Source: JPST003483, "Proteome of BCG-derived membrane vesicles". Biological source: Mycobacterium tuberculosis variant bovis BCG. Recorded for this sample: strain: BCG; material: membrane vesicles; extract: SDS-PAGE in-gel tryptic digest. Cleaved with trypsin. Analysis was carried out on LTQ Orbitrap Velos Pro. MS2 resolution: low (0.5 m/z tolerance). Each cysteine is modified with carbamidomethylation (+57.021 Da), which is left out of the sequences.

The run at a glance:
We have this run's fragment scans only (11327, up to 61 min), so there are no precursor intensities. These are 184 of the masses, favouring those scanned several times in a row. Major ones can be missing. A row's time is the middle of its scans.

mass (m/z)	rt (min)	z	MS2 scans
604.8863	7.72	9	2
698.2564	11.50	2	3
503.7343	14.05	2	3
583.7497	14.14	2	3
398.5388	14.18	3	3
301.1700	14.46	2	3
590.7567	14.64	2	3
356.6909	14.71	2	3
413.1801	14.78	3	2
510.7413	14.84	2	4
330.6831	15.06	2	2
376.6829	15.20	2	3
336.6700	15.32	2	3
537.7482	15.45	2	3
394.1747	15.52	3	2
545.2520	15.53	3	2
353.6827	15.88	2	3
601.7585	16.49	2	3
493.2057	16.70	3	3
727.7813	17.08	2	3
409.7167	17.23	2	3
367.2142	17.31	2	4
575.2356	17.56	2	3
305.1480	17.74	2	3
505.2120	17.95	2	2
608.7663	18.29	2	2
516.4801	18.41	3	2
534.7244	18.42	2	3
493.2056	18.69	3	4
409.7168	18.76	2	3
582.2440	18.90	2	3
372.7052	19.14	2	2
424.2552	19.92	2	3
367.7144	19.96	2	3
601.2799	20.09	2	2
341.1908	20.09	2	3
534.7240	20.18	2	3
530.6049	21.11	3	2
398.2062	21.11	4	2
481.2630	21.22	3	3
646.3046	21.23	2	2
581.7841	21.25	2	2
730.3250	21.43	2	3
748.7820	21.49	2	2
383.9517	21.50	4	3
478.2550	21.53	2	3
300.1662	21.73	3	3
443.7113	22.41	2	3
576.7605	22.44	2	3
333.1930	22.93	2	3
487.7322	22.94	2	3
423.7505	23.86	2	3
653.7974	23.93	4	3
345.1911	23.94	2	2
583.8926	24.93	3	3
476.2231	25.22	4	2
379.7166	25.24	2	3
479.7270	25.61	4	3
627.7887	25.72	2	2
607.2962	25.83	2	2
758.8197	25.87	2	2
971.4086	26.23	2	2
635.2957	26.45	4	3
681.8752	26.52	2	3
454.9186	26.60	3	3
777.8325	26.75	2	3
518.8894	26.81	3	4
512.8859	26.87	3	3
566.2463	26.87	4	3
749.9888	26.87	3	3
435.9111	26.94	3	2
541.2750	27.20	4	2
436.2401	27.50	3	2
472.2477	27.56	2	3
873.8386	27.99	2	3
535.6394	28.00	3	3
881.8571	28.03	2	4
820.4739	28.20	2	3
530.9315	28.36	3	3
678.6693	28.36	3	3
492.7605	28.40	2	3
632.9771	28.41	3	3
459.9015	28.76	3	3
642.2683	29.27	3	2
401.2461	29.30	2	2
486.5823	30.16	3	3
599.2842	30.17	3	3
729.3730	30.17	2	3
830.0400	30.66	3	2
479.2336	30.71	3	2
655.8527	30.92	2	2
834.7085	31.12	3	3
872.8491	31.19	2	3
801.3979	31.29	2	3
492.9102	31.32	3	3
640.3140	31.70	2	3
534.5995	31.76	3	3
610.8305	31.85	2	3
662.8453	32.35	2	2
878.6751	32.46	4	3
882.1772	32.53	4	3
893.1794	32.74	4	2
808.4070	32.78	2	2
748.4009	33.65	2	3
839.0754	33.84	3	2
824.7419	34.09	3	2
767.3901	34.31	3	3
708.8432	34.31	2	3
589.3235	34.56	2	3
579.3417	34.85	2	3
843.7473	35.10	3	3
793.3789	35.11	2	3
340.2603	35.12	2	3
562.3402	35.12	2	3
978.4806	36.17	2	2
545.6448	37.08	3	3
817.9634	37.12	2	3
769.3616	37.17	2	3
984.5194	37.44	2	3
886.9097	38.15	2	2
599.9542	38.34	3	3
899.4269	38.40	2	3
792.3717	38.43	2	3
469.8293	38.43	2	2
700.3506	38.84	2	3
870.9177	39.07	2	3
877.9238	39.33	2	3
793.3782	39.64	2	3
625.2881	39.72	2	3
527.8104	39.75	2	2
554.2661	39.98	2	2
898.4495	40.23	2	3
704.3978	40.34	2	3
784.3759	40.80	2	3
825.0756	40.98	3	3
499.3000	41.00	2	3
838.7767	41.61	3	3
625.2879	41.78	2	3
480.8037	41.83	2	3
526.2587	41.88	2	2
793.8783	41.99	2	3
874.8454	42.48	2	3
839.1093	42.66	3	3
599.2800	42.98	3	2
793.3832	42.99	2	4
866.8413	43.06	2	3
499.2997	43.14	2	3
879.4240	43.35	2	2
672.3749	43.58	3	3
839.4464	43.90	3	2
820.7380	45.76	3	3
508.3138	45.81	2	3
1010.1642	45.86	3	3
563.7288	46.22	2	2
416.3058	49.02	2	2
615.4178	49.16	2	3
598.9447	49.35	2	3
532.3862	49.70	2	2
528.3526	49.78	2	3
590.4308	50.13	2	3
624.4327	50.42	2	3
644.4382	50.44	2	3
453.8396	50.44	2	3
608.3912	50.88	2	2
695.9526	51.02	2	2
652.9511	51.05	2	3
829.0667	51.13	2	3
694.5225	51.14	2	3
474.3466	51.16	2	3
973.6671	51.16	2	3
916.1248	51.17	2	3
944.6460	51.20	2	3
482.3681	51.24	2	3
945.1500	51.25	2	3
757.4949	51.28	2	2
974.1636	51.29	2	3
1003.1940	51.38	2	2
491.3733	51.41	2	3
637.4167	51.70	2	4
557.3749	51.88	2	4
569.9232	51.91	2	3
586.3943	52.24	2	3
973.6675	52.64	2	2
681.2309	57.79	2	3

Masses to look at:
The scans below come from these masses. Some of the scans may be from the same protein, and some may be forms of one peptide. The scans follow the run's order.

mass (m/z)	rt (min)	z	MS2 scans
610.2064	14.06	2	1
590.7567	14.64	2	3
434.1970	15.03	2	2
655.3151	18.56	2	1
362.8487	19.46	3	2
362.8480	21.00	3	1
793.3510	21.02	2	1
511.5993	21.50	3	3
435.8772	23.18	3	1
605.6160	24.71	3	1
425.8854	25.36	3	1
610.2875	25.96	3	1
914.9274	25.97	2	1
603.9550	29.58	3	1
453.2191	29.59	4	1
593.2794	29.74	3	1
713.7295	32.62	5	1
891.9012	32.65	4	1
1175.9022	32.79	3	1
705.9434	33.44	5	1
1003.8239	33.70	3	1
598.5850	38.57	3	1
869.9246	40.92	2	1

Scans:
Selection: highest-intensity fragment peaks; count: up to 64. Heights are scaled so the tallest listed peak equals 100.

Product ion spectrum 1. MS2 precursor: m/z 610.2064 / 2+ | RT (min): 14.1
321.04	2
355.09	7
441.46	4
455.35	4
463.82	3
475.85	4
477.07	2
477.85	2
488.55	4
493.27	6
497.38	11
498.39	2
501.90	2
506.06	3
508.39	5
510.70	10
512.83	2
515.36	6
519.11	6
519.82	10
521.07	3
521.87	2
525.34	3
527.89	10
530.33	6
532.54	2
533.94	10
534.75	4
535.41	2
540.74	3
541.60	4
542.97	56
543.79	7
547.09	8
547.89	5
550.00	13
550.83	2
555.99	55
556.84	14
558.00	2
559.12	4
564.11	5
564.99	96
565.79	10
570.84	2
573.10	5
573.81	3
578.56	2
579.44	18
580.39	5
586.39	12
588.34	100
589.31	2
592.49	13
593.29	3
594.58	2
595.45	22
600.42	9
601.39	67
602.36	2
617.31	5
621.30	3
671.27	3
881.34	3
Suggested sequence: CCTKPESER, carrying an iron(III) ion in place of three protons (+52.911 Da) at an undetermined site
Reliability: high
Fragment assignments: 321.04: b2 | 550.00: b4 | 550.83: b4 isotope | 573.10: y4 | 601.39: parent-H2O 2+ | 881.34: y7-H2O

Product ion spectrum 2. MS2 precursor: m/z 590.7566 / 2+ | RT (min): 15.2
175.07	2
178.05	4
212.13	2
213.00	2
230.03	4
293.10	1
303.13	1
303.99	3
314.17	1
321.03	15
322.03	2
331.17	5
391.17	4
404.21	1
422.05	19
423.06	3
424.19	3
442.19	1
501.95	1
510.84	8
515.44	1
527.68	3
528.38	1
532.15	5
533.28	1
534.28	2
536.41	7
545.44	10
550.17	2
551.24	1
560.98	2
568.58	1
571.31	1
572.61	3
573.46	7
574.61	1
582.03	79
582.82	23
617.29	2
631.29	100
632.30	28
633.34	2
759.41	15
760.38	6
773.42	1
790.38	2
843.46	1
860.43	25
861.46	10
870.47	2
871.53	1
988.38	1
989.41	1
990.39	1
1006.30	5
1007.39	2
Against scan 1, this peptide measures about 38.90 Da lighter. Recurring here: that scan's b2 and b4. Moved by the same mass: that scan's y4 to 534.28.
Suggested sequence: CCTKPE(+14.02)SER
Reliability: high
Fragment assignments: 321.03: b2 | 391.17: y3 | 422.05: b3 | 423.06: b3 isotope | 510.84: y8 2+ | 532.15: b4-H2O | 533.28: b4-H2O isotope | 534.28: y4 | 550.17: b4 | 551.24: b4 isotope | 582.03: parent-H2O 2+ | 631.29: y5 | 632.30: y5 isotope | 759.41: y6 | 760.38: y6 isotope | 860.43: y7 | 861.46: y7 isotope | 1006.30: b8 | 1007.39: b8 isotope

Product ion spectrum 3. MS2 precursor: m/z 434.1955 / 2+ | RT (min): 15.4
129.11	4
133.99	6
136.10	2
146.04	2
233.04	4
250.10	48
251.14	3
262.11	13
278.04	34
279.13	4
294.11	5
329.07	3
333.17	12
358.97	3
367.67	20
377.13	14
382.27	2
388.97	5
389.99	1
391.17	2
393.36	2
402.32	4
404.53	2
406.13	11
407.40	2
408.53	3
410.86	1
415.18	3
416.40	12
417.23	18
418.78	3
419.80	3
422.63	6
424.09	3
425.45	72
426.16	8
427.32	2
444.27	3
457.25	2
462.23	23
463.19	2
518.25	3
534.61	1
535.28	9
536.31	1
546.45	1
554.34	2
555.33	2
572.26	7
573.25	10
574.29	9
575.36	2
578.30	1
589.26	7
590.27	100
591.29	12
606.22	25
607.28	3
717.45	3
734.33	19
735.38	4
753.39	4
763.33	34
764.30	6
Suggested sequence: NYQEAKD
Reliability: very high
Fragment assignments: 133.99: y1 | 136.10: imm Y | 250.10: a2 | 262.11: y2 | 278.04: b2 | 333.17: y3 | 367.67: b6 2+ | 377.13: y6 2+ | 406.13: b3 | 425.45: parent-H2O 2+ | 426.16: parent-NH3 2+ | 444.27: y4-H2O | 462.23: y4 | 463.19: y4 isotope | 518.25: b4-NH3 | 535.28: b4 | 536.31: b4 isotope | 572.26: y5-H2O | 573.25: y5-NH3 | 589.26: b5-NH3 | 590.27: y5 | 591.29: y5 isotope | 606.22: b5 | 607.28: b5 isotope | 734.33: b6 | 753.39: y6

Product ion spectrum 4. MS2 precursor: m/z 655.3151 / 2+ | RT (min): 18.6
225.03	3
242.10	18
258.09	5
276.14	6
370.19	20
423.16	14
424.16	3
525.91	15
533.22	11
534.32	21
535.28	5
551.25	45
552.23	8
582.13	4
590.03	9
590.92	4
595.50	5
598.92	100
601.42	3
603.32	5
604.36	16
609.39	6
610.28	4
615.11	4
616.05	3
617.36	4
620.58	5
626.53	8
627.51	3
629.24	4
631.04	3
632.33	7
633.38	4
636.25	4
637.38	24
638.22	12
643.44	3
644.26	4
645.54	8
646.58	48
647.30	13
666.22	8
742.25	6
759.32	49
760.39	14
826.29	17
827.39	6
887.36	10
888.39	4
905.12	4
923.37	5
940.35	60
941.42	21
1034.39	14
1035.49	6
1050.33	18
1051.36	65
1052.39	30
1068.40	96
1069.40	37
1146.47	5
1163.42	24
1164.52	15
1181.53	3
Suggested sequence: IKQNCDQFEK
Reliability: very high
Fragment assignments: 225.03: b2-NH3 | 242.10: b2 | 258.09: y2-H2O | 276.14: y2 | 370.19: b3 | 423.16: y3 | 424.16: y3 isotope | 525.91: y8-H2O 2+ | 533.22: y4-H2O | 551.25: y4 | 552.23: y4 isotope | 598.92: y9 2+ | 644.26: b5 | 646.58: parent-H2O 2+ | 666.22: y5 | 742.25: b6-NH3 | 759.32: b6 | 760.39: b6 isotope | 826.29: y6 | 827.39: y6 isotope | 887.36: b7 | 888.39: b7 isotope | 923.37: y7-NH3 | 940.35: y7 | 941.42: y7 isotope | 1034.39: b8 | 1035.49: b8 isotope | 1050.33: y8-H2O | 1051.36: y8-NH3 | 1052.39: y8-NH3 isotope | 1068.40: y8 | 1069.40: y8 isotope | 1146.47: b9-NH3 | 1163.42: b9 | 1164.52: b9 isotope

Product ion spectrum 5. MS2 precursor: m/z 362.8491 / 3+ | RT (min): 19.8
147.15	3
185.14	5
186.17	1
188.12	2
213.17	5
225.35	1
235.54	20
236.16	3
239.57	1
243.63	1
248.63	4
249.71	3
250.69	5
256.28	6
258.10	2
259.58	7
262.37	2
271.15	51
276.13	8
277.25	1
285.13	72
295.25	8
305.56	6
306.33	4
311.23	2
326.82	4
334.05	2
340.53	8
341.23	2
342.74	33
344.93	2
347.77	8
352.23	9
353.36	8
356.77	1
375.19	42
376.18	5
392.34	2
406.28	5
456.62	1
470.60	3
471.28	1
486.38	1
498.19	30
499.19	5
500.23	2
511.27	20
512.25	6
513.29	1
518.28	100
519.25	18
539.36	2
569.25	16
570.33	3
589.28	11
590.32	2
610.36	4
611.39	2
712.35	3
Suggested sequence: SHCIAE(+14.02)VEK
Reliability: high
Fragment assignments: 147.15: y1 | 188.12: y3 2+ | 258.10: y2-H2O | 259.58: y4 2+ | 276.13: y2 | 285.13: b5 2+ | 295.25: y5 2+ | 342.74: y6-H2O 2+ | 347.77: b6-H2O 2+ | 375.19: y3 | 376.18: y3 isotope | 406.28: b7 2+ | 498.19: b4 | 499.19: b4 isotope | 518.28: y4 | 519.25: y4 isotope | 569.25: b5 | 570.33: b5 isotope | 589.28: y5 | 590.32: y5 isotope | 712.35: b6

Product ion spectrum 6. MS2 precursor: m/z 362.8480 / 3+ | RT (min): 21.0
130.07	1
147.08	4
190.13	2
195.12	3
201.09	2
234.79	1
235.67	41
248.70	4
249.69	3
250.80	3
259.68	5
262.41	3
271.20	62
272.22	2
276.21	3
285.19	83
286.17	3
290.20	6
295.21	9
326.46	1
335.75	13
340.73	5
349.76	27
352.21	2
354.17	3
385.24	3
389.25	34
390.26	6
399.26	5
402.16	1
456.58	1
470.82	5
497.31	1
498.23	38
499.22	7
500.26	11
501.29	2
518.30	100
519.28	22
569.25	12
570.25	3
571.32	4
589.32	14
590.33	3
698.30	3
The same precursor as scan 5. A modification may sit on another residue here, which would move the fragments between the two sites. Shared peaks include that scan's b4, b5, b5 2+, y1, y4, y4 2+, y5 and y5 2+.
Suggested sequence: SHCIAEVE(+14.02)K
Reliability: high
Fragment assignments: 147.08: y1 | 195.12: y3 2+ | 259.68: y4 2+ | 285.19: b5 2+ | 290.20: y2 | 295.21: y5 2+ | 349.76: b6 2+ | 385.24: b3 | 389.25: y3 | 399.26: b7 2+ | 470.82: b8 2+ | 498.23: b4 | 499.22: b4 isotope | 500.26: y8 2+ or y4-H2O | 518.30: y4 | 519.28: y4 isotope | 569.25: b5 | 570.25: b5 isotope | 571.32: y5-H2O | 589.32: y5 | 590.33: y5 isotope | 698.30: b6

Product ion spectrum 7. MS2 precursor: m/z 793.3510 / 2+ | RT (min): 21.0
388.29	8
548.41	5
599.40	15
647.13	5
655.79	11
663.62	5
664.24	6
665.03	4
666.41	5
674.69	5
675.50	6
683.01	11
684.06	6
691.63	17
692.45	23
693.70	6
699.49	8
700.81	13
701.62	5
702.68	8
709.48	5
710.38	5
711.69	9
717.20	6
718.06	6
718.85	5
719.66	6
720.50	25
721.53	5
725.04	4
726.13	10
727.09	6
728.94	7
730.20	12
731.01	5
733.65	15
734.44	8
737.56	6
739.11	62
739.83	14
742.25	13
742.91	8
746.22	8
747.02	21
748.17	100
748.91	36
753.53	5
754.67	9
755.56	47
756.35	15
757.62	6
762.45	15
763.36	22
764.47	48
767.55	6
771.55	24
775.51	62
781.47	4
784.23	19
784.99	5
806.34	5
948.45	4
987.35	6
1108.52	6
Suggested sequence: LKECCDKPLLEK with an iron(III) ion in place of three protons (+52.911 Da) (unlocalised)
Reliability: very low
Fragment assignments: 599.40: y5 | 655.79: b10 2+ | 709.48: y6-H2O | 710.38: y6-NH3 | 720.50: b11 2+ | 784.23: parent-H2O 2+ | 987.35: b7

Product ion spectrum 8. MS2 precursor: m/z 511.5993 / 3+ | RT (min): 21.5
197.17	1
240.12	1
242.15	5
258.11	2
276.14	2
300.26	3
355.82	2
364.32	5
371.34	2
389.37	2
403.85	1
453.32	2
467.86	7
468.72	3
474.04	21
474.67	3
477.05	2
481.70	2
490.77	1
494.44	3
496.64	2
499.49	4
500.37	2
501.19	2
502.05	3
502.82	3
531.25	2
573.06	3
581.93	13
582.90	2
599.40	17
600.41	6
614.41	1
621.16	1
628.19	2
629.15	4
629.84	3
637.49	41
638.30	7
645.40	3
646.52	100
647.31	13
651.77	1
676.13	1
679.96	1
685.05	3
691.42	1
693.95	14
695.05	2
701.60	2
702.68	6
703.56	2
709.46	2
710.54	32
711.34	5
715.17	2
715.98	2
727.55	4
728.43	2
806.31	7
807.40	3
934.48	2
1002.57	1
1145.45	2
Suggested sequence: LKECCDKPLLEK
Reliability: very high
Fragment assignments: 242.15: b2 | 300.26: y5 2+ | 364.32: y6 2+ | 389.37: y3 | 474.04: y11 3+ | 581.93: y9 2+ | 599.40: y5 | 600.41: y5 isotope | 637.49: y10-H2O 2+ | 646.52: y10 2+ | 693.95: b11 2+ | 710.54: y11 2+ | 727.55: y6 | 728.43: y6 isotope | 806.31: b6 | 807.40: b6 isotope | 934.48: b7 | 1002.57: y8

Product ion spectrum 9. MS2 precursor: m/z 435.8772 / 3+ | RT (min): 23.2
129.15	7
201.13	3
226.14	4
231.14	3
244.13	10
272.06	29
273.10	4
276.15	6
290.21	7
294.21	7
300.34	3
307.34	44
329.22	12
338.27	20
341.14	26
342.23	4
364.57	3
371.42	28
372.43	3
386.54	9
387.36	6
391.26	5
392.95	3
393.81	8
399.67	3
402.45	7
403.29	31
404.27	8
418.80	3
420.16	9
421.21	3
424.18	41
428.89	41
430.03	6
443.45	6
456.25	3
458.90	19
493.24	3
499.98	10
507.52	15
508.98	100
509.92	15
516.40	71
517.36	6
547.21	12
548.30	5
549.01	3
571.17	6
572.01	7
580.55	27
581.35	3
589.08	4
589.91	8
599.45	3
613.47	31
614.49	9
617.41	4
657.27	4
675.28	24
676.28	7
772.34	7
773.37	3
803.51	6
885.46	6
Suggested sequence: none found

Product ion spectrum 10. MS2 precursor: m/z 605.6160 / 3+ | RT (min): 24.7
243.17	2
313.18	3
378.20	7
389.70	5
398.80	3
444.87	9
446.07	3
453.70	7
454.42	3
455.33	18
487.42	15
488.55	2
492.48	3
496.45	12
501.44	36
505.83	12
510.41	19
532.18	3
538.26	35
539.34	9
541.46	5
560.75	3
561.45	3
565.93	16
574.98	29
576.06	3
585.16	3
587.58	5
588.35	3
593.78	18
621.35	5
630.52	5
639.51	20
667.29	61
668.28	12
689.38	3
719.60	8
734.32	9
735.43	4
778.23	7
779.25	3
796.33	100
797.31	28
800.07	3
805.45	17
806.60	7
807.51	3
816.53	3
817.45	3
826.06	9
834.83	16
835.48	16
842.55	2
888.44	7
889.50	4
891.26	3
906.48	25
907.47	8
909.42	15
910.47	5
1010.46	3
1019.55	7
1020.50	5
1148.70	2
Suggested sequence: LAKEYEATLEECCAK
Reliability: very high
Fragment assignments: 313.18: b3 | 378.20: y3 | 398.80: y6 2+ | 444.87: b8-H2O 2+ | 453.70: b8 2+ | 455.33: y7 2+ | 501.44: b9-H2O 2+ | 505.83: y8 2+ | 510.41: b9 2+ | 538.26: y4 | 539.34: y4 isotope | 541.46: y9 2+ | 565.93: b10-H2O 2+ | 574.98: b10 2+ | 639.51: b11 2+ | 667.29: y5 | 668.28: y5 isotope | 719.60: b12 2+ | 734.32: b6 | 735.43: b6 isotope | 796.33: y6 | 797.31: y6 isotope | 805.45: b7 | 806.60: b7 isotope | 826.06: b14-H2O 2+ | 834.83: b14 2+ | 888.44: b8-H2O | 906.48: b8 | 907.47: b8 isotope | 909.42: y7 | 910.47: y7 isotope | 1010.46: y8 | 1019.55: b9 | 1020.50: b9 isotope | 1148.70: b10

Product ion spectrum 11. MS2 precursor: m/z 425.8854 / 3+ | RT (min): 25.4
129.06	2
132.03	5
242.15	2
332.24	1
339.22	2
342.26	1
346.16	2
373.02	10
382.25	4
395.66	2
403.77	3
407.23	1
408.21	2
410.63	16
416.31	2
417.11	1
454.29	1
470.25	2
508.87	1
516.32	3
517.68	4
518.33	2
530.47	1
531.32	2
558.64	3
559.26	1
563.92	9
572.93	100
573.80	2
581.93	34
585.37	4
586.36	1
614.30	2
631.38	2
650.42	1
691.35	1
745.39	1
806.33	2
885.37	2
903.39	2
Relative to scan 8, this peptide measures about 257.14 Da lighter. The peaks in common include that scan's b2 and b6. Shifted by that mass, divided by the ion's charge: scan 8's y3 to 132.03 (y1 here), y6 to 470.25 (y4 here), y8 to 745.39 (y6 here), y10 2+ to 517.68 (y8 2+ here), y11 2+ to 581.93 (y9 2+ here).
Suggested sequence: LKECCDKPLL
Reliability: very high
Fragment assignments: 132.03: y1 | 242.15: b2 | 346.16: b5 2+ | 373.02: y6 2+ | 403.77: b6 2+ | 470.25: y4 | 516.32: b8 2+ | 517.68: y8 2+ | 531.32: b4 | 563.92: b9-H2O 2+ | 572.93: b9 2+ | 581.93: y9 2+ | 585.37: y5 | 586.36: y5 isotope | 745.39: y6 | 806.33: b6

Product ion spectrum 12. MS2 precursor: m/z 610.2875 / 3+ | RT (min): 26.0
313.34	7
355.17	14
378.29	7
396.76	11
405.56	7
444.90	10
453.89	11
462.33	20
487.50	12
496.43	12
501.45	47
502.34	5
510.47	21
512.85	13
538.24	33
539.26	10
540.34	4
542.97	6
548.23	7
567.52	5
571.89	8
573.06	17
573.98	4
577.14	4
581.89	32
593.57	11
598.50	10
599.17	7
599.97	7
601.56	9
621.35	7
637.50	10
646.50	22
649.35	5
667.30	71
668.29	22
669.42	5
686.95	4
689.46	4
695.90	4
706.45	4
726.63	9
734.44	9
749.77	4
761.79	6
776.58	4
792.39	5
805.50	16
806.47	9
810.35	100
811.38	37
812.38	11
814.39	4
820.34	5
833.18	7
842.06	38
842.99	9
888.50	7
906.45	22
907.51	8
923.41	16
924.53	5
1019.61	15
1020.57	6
Against scan 10, the neutral mass is about 14.01 Da heavier. The peaks in common include scan 10's b7, b8, b8 2+, b9, b9 2+, y3, y4 and y5. Shifted by that mass, divided by the ion's charge: that scan's b10 2+ to 581.89, b11 2+ to 646.50, b12 2+ to 726.63, b14 2+ to 842.06, y6 to 810.35.
Suggested sequence: LAKEYEATLE(+14.02)ECCAK
Reliability: high
Fragment assignments: 313.34: b3 | 378.29: y3 | 444.90: b8-H2O 2+ | 453.89: b8 2+ | 462.33: y7 2+ | 501.45: b9-H2O 2+ | 510.47: b9 2+ | 512.85: y8 2+ | 538.24: y4 | 539.26: y4 isotope | 548.23: y9 2+ | 573.06: b10-H2O 2+ or y14 3+ | 581.89: b10 2+ | 637.50: b11-H2O 2+ | 646.50: b11 2+ | 649.35: y5-H2O | 667.30: y5 | 668.29: y5 isotope | 706.45: a6 | 726.63: b12 2+ | 734.44: b6 | 792.39: y6-H2O | 805.50: b7 | 810.35: y6 | 811.38: y6 isotope | 842.06: b14 2+ | 888.50: b8-H2O | 906.45: b8 | 907.51: b8 isotope | 923.41: y7 | 924.53: y7 isotope | 1019.61: b9 | 1020.57: b9 isotope

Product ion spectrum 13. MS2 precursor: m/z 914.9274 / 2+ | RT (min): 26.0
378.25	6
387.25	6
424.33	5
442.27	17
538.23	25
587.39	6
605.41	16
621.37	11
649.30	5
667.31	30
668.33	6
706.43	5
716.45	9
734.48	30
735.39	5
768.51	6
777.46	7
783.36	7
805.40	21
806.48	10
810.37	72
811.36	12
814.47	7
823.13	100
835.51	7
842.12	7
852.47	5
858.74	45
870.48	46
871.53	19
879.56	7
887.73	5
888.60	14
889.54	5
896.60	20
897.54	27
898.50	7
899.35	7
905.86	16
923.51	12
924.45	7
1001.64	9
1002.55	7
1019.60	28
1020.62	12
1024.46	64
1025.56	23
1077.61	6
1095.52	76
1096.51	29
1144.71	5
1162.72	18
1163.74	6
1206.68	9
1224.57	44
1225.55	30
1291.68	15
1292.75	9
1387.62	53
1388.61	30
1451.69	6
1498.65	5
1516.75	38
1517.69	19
Same neutral mass as scan 12, at another charge and at about the same time. The peaks in common include scan 12's b6, b7, b9, y3, y4, y5, y6 and y7.
Suggested sequence: LAKEYEATLE(+14.02)ECCAK
Reliability: high
Fragment assignments: 378.25: y3 | 424.33: b4-H2O | 442.27: b4 | 538.23: y4 | 587.39: b5-H2O | 605.41: b5 | 649.30: y5-H2O | 667.31: y5 | 668.33: y5 isotope | 706.43: a6 | 716.45: b6-H2O | 734.48: b6 | 735.39: b6 isotope | 777.46: a7 | 805.40: b7 | 806.48: b7 isotope | 810.37: y6 | 811.36: y6 isotope | 823.13: y13 2+ | 858.74: y14 2+ | 905.86: parent-H2O 2+ | 923.51: y7 | 924.45: y7 isotope | 1001.64: b9-H2O | 1019.60: b9 | 1020.62: b9 isotope | 1024.46: y8 | 1025.56: y8 isotope | 1077.61: y9-H2O | 1095.52: y9 | 1096.51: y9 isotope | 1144.71: b10-H2O | 1162.72: b10 | 1163.74: b10 isotope | 1224.57: y10 | 1225.55: y10 isotope | 1291.68: b11 | 1292.75: b11 isotope | 1387.62: y11 | 1388.61: y11 isotope | 1451.69: b12 | 1498.65: y12-H2O | 1516.75: y12 | 1517.69: y12 isotope

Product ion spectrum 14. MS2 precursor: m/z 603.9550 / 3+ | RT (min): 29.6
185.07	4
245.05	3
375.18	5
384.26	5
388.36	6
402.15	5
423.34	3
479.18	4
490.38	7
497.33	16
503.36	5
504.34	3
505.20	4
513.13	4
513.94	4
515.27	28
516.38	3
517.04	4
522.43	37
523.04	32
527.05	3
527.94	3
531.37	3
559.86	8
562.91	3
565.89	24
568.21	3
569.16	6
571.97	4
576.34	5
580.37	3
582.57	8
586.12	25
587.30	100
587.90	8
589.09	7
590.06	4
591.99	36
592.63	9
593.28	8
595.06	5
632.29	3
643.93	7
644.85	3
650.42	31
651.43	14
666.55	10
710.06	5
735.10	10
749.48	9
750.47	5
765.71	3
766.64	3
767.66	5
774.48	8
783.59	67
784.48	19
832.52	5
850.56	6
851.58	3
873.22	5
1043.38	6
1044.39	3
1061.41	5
Suggested sequence: not identified

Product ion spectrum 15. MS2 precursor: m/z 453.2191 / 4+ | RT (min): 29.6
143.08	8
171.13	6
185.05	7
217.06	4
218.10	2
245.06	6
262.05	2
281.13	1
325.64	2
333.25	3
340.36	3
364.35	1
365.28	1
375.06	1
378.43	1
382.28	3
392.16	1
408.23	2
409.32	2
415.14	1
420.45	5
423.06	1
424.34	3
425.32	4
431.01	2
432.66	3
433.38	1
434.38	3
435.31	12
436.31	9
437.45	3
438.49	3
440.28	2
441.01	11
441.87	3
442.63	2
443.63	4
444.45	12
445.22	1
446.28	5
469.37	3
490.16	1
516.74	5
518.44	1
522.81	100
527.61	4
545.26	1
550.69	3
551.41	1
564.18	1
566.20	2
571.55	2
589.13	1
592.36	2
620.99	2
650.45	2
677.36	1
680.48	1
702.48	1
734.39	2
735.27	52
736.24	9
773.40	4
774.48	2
Suggested sequence: none found

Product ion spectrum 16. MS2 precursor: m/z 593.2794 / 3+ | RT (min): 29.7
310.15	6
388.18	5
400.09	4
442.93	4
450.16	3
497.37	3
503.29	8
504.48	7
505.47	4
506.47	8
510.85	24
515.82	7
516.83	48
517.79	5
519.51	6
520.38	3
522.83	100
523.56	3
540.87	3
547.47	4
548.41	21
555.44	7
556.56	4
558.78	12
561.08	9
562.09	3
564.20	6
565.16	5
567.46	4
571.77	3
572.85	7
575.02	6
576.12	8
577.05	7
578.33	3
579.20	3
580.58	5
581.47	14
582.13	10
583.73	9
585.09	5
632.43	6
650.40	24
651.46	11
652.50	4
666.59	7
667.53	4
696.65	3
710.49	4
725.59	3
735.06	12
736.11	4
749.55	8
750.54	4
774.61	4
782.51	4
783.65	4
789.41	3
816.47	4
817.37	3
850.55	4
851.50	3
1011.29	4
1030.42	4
Suggested sequence: D(-18.01)DPHACYSTVFDKLK
Reliability: low
Runners-up: DD(-18.01)PHACYSTVFDKLK [low]
Too few site-determining ions to place the modification firmly.
Fragment assignments for the first candidate: 310.15: b3 | 388.18: y3 | 503.29: y4 | 506.47: b9-H2O 2+ | 516.83: y13-H2O 3+ | 522.83: y13 3+ | 561.08: y14 3+ | 632.43: y5-H2O | 650.40: y5 | 651.46: y5 isotope | 735.06: y12 2+ | 749.55: y6 | 750.54: y6 isotope | 850.55: y7 | 851.50: y7 isotope

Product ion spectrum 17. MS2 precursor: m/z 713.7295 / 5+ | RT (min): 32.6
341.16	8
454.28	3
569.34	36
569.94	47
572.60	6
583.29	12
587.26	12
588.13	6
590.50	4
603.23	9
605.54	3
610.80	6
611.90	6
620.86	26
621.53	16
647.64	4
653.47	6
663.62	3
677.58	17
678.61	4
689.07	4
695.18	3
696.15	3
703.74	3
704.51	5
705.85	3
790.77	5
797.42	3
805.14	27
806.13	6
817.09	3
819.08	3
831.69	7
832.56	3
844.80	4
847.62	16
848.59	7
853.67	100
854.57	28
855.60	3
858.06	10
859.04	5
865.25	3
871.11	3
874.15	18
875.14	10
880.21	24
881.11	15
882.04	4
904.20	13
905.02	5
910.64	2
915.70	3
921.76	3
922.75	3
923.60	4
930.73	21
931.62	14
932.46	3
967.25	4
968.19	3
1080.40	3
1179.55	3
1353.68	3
Suggested sequence: SHCIAEVEKDAIPENLPPLTADFAEDKDVCK, carrying an iron(III) ion in place of three protons (+52.911 Da) at an undetermined site
Reliability: low
Fragment assignments: 569.34: b5 | 583.29: b15 3+ | 611.90: b10 2+ | 620.86: b16 3+ | 797.42: b7 | 805.14: y14 2+ | 853.67: y15 2+ | 874.15: b15 2+ | 930.73: b16 2+

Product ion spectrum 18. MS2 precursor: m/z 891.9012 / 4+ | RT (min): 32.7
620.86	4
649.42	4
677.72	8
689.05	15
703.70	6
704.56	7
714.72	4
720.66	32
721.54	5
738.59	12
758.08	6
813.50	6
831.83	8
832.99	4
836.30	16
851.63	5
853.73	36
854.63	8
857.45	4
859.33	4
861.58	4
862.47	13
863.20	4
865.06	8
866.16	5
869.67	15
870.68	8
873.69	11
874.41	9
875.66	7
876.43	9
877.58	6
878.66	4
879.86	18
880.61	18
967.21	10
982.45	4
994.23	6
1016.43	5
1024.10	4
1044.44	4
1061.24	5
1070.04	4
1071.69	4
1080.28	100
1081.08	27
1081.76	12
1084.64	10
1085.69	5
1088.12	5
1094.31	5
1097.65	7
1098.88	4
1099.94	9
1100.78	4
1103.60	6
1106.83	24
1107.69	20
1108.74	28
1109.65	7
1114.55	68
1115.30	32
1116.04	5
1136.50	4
Suggested sequence: SHCIAEVEKDAIPENLPPLTADFAEDKDVCK with an iron(III) ion in place of three protons (+52.911 Da) (unlocalised)
Reliability: low
Fragment assignments: 720.66: y19 3+ | 853.73: y15 2+ | 865.06: b15-H2O 2+ | 876.43: y7-NH3 | 877.58: y7-NH3 isotope | 967.21: y17 2+ | 1080.28: y19 2+ | 1114.55: y29 3+

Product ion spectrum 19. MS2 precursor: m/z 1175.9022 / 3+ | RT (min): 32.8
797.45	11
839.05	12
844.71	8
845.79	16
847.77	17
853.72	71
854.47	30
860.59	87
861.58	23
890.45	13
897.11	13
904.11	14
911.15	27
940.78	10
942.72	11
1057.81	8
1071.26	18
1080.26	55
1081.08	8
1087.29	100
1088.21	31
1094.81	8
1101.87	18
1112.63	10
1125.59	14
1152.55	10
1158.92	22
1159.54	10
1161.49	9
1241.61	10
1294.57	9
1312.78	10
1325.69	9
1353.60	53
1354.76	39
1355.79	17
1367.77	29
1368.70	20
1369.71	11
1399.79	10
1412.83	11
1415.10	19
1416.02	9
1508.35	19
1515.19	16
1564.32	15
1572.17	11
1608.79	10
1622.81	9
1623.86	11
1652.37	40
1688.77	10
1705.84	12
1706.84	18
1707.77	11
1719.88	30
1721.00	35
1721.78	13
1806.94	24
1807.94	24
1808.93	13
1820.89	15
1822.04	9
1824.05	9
Suggested sequence: no confident match

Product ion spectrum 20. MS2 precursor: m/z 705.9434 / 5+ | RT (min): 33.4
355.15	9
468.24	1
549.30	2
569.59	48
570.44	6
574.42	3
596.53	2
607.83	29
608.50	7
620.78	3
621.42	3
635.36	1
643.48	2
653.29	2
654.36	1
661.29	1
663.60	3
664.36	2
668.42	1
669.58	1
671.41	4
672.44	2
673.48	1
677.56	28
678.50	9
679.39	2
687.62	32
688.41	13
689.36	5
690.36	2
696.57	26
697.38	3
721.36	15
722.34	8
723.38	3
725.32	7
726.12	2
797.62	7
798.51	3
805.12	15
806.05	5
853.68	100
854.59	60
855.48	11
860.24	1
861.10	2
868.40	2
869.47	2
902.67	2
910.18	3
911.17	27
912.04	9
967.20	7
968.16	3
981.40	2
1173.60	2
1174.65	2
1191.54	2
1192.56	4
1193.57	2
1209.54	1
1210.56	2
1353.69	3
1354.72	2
Suggested sequence: SHCIAEVEKDAIPE(+14.02)NLPPLTADFAEDKDVCK
Reliability: very low
Fragment assignments: 569.59: y15 3+ | 607.83: b16 3+ | 620.78: b11 2+ | 677.56: b12 2+ | 805.12: y14 2+ | 853.68: y15 2+ | 910.18: y16 2+ | 911.17: b16 2+ | 967.20: y17 2+ | 1353.69: b12 | 1354.72: b12 isotope

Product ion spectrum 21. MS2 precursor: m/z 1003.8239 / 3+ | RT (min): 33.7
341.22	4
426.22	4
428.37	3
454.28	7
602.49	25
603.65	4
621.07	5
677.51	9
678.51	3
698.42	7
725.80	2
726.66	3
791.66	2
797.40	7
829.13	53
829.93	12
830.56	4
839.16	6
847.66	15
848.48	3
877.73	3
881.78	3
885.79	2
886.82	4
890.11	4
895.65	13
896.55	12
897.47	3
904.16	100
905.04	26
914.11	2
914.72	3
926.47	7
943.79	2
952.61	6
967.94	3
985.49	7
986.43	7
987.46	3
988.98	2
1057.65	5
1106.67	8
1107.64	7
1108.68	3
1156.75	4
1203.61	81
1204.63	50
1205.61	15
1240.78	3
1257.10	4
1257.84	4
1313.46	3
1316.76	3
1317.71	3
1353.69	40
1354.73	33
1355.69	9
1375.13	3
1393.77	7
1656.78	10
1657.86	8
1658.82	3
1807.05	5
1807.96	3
Suggested sequence: SHCIAEVEKDAIPENLPPLTADFAEDK
Reliability: very high
Fragment assignments: 602.49: y11 2+ | 677.51: b12 2+ | 698.42: b6 | 725.80: b13 2+ | 797.40: b7 | 829.13: y15 2+ | 847.66: b15 2+ | 904.16: b16 2+ | 926.47: b8 | 952.61: b17 2+ | 1057.65: b19 2+ | 1106.67: y10 | 1156.75: y21 2+ | 1203.61: y11 | 1204.63: y11 isotope | 1313.46: y24 2+ | 1316.76: y12 | 1317.71: y12 isotope | 1353.69: b12 | 1354.73: b12 isotope | 1656.78: y15 | 1657.86: y15 isotope | 1807.05: b16 | 1807.96: b16 isotope

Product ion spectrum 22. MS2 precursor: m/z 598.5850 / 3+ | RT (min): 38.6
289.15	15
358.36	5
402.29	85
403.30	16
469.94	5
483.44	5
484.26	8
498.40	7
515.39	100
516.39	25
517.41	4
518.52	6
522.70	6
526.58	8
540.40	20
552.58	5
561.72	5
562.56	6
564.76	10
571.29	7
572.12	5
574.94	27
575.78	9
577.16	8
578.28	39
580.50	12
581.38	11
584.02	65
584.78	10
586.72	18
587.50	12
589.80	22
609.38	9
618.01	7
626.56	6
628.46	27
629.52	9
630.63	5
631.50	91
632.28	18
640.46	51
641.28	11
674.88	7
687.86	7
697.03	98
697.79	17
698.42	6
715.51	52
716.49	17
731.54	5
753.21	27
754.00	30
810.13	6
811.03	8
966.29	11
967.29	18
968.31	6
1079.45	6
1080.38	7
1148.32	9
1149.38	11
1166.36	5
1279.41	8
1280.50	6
Suggested sequence: M(+15.99)PCTEDYLSLILNR, carrying an iron(III) ion in place of three protons (+52.911 Da) at an undetermined site
Reliability: high
Fragment assignments: 289.15: y2 | 358.36: y6 2+ | 402.29: y3 | 403.30: y3 isotope | 498.40: y4-NH3 | 515.39: y4 | 516.39: y4 isotope | 540.40: b8 2+ | 571.29: y9-H2O 2+ | 574.94: b9-H2O 2+ | 580.50: y9 2+ | 584.02: b9 2+ | 628.46: y5 | 629.52: y5 isotope | 631.50: b10-H2O 2+ | 640.46: b10 2+ | 687.86: b11-H2O 2+ | 697.03: b11 2+ | 698.42: y6-NH3 | 715.51: y6 | 716.49: y6 isotope | 753.21: b12 2+ | 966.29: b7 | 1079.45: b8 | 1148.32: b9-H2O | 1166.36: b9 | 1279.41: b10 | 1280.50: b10 isotope

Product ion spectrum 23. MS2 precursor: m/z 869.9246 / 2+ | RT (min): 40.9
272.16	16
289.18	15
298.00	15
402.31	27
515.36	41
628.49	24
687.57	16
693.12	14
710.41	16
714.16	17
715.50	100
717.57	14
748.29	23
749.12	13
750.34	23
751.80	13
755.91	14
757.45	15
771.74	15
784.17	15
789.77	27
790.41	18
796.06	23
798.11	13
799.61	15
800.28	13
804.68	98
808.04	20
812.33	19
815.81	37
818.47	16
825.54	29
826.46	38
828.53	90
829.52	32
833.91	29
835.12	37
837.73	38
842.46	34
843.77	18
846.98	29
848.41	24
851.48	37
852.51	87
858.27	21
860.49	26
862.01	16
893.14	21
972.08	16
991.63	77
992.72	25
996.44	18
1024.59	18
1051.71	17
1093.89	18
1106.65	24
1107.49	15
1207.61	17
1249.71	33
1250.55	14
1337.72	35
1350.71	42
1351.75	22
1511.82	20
Against scan 22, this peptide measures about 54.90 Da lighter. Recurring here: that scan's y2, y3, y4, y5 and y6.
Suggested sequence: MPCTE(+14.02)DYLSLILNR
Reliability: high
Fragment assignments: 272.16: y2-NH3 | 289.18: y2 | 402.31: y3 | 515.36: y4 | 628.49: y5 | 715.50: y6 | 748.29: b6 | 749.12: b6 isotope | 755.91: y12 2+ | 804.68: y13 2+ | 828.53: y7 | 829.52: y7 isotope | 991.63: y8 | 992.72: y8 isotope | 996.44: a8 | 1106.65: y9 | 1107.49: y9 isotope | 1249.71: y10 | 1250.55: y10 isotope | 1337.72: b11 | 1350.71: y11 | 1351.75: y11 isotope

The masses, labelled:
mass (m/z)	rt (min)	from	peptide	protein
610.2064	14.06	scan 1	CCTKPESER plus an iron(III) ion in place of three protons (+52.911 Da), site not determined	ALB of Bos taurus, a contaminant
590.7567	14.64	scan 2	CCTKPE(+14.02)SER	ALB of Bos taurus, a contaminant
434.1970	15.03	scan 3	NYQEAKD	ALB of Bos taurus, a contaminant
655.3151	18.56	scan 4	IKQNCDQFEK	ALB of Bos taurus, a contaminant
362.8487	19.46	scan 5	SHCIAE(+14.02)VEK	ALB of Bos taurus, a contaminant
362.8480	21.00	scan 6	SHCIAEVE(+14.02)K	ALB of Bos taurus, a contaminant
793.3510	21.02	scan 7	LKECCDKPLLEK plus an iron(III) ion in place of three protons (+52.911 Da), site not determined (only a guess)	ALB of Bos taurus, a contaminant, if the peptide is right
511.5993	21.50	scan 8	LKECCDKPLLEK	ALB of Bos taurus, a contaminant
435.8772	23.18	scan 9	unassigned	-
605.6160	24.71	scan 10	LAKEYEATLEECCAK	ALB of Bos taurus, a contaminant
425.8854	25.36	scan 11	LKECCDKPLL	ALB of Bos taurus, a contaminant
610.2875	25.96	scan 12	LAKEYEATLE(+14.02)ECCAK	ALB of Bos taurus, a contaminant
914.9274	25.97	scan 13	LAKEYEATLE(+14.02)ECCAK	ALB of Bos taurus, a contaminant
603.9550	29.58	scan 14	unassigned	-
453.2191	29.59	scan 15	unassigned	-
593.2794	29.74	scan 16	D(-18.01)DPHACYSTVFDKLK (only a guess)	ALB of Bos taurus, a contaminant, if the peptide is right
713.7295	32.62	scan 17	SHCIAEVEKDAIPENLPPLTADFAEDKDVCK with an iron(III) ion in place of three protons (+52.911 Da); the site is not settled (only a guess)	ALB of Bos taurus, a contaminant, if the peptide is right
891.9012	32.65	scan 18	SHCIAEVEKDAIPENLPPLTADFAEDKDVCK with an iron(III) ion in place of three protons (+52.911 Da) (unlocalised) (only a guess)	ALB of Bos taurus, a contaminant, if the peptide is right
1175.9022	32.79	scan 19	unassigned	-
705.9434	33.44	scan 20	SHCIAEVEKDAIPE(+14.02)NLPPLTADFAEDKDVCK (only a guess)	ALB of Bos taurus, a contaminant, if the peptide is right
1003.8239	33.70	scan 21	SHCIAEVEKDAIPENLPPLTADFAEDK	ALB of Bos taurus, a contaminant
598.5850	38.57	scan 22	M(+15.99)PCTEDYLSLILNR plus an iron(III) ion in place of three protons (+52.911 Da), site not determined	ALB of Bos taurus, a contaminant
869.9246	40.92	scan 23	MPCTE(+14.02)DYLSLILNR	ALB of Bos taurus, a contaminant

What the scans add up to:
- Scans 1, 2, 3, 4, 5, 6, 8, 10, 11, 12, 13, 21, 22 and 23: 9 peptides of Albumin (ALB, P02769, Bos taurus), a common contaminant. These scans cover residues 298-336, 341-347, 372-386, 411-420 and 460-482 of its 607 residues. Scans 7, 16, 17, 18 and 20 may belong here too.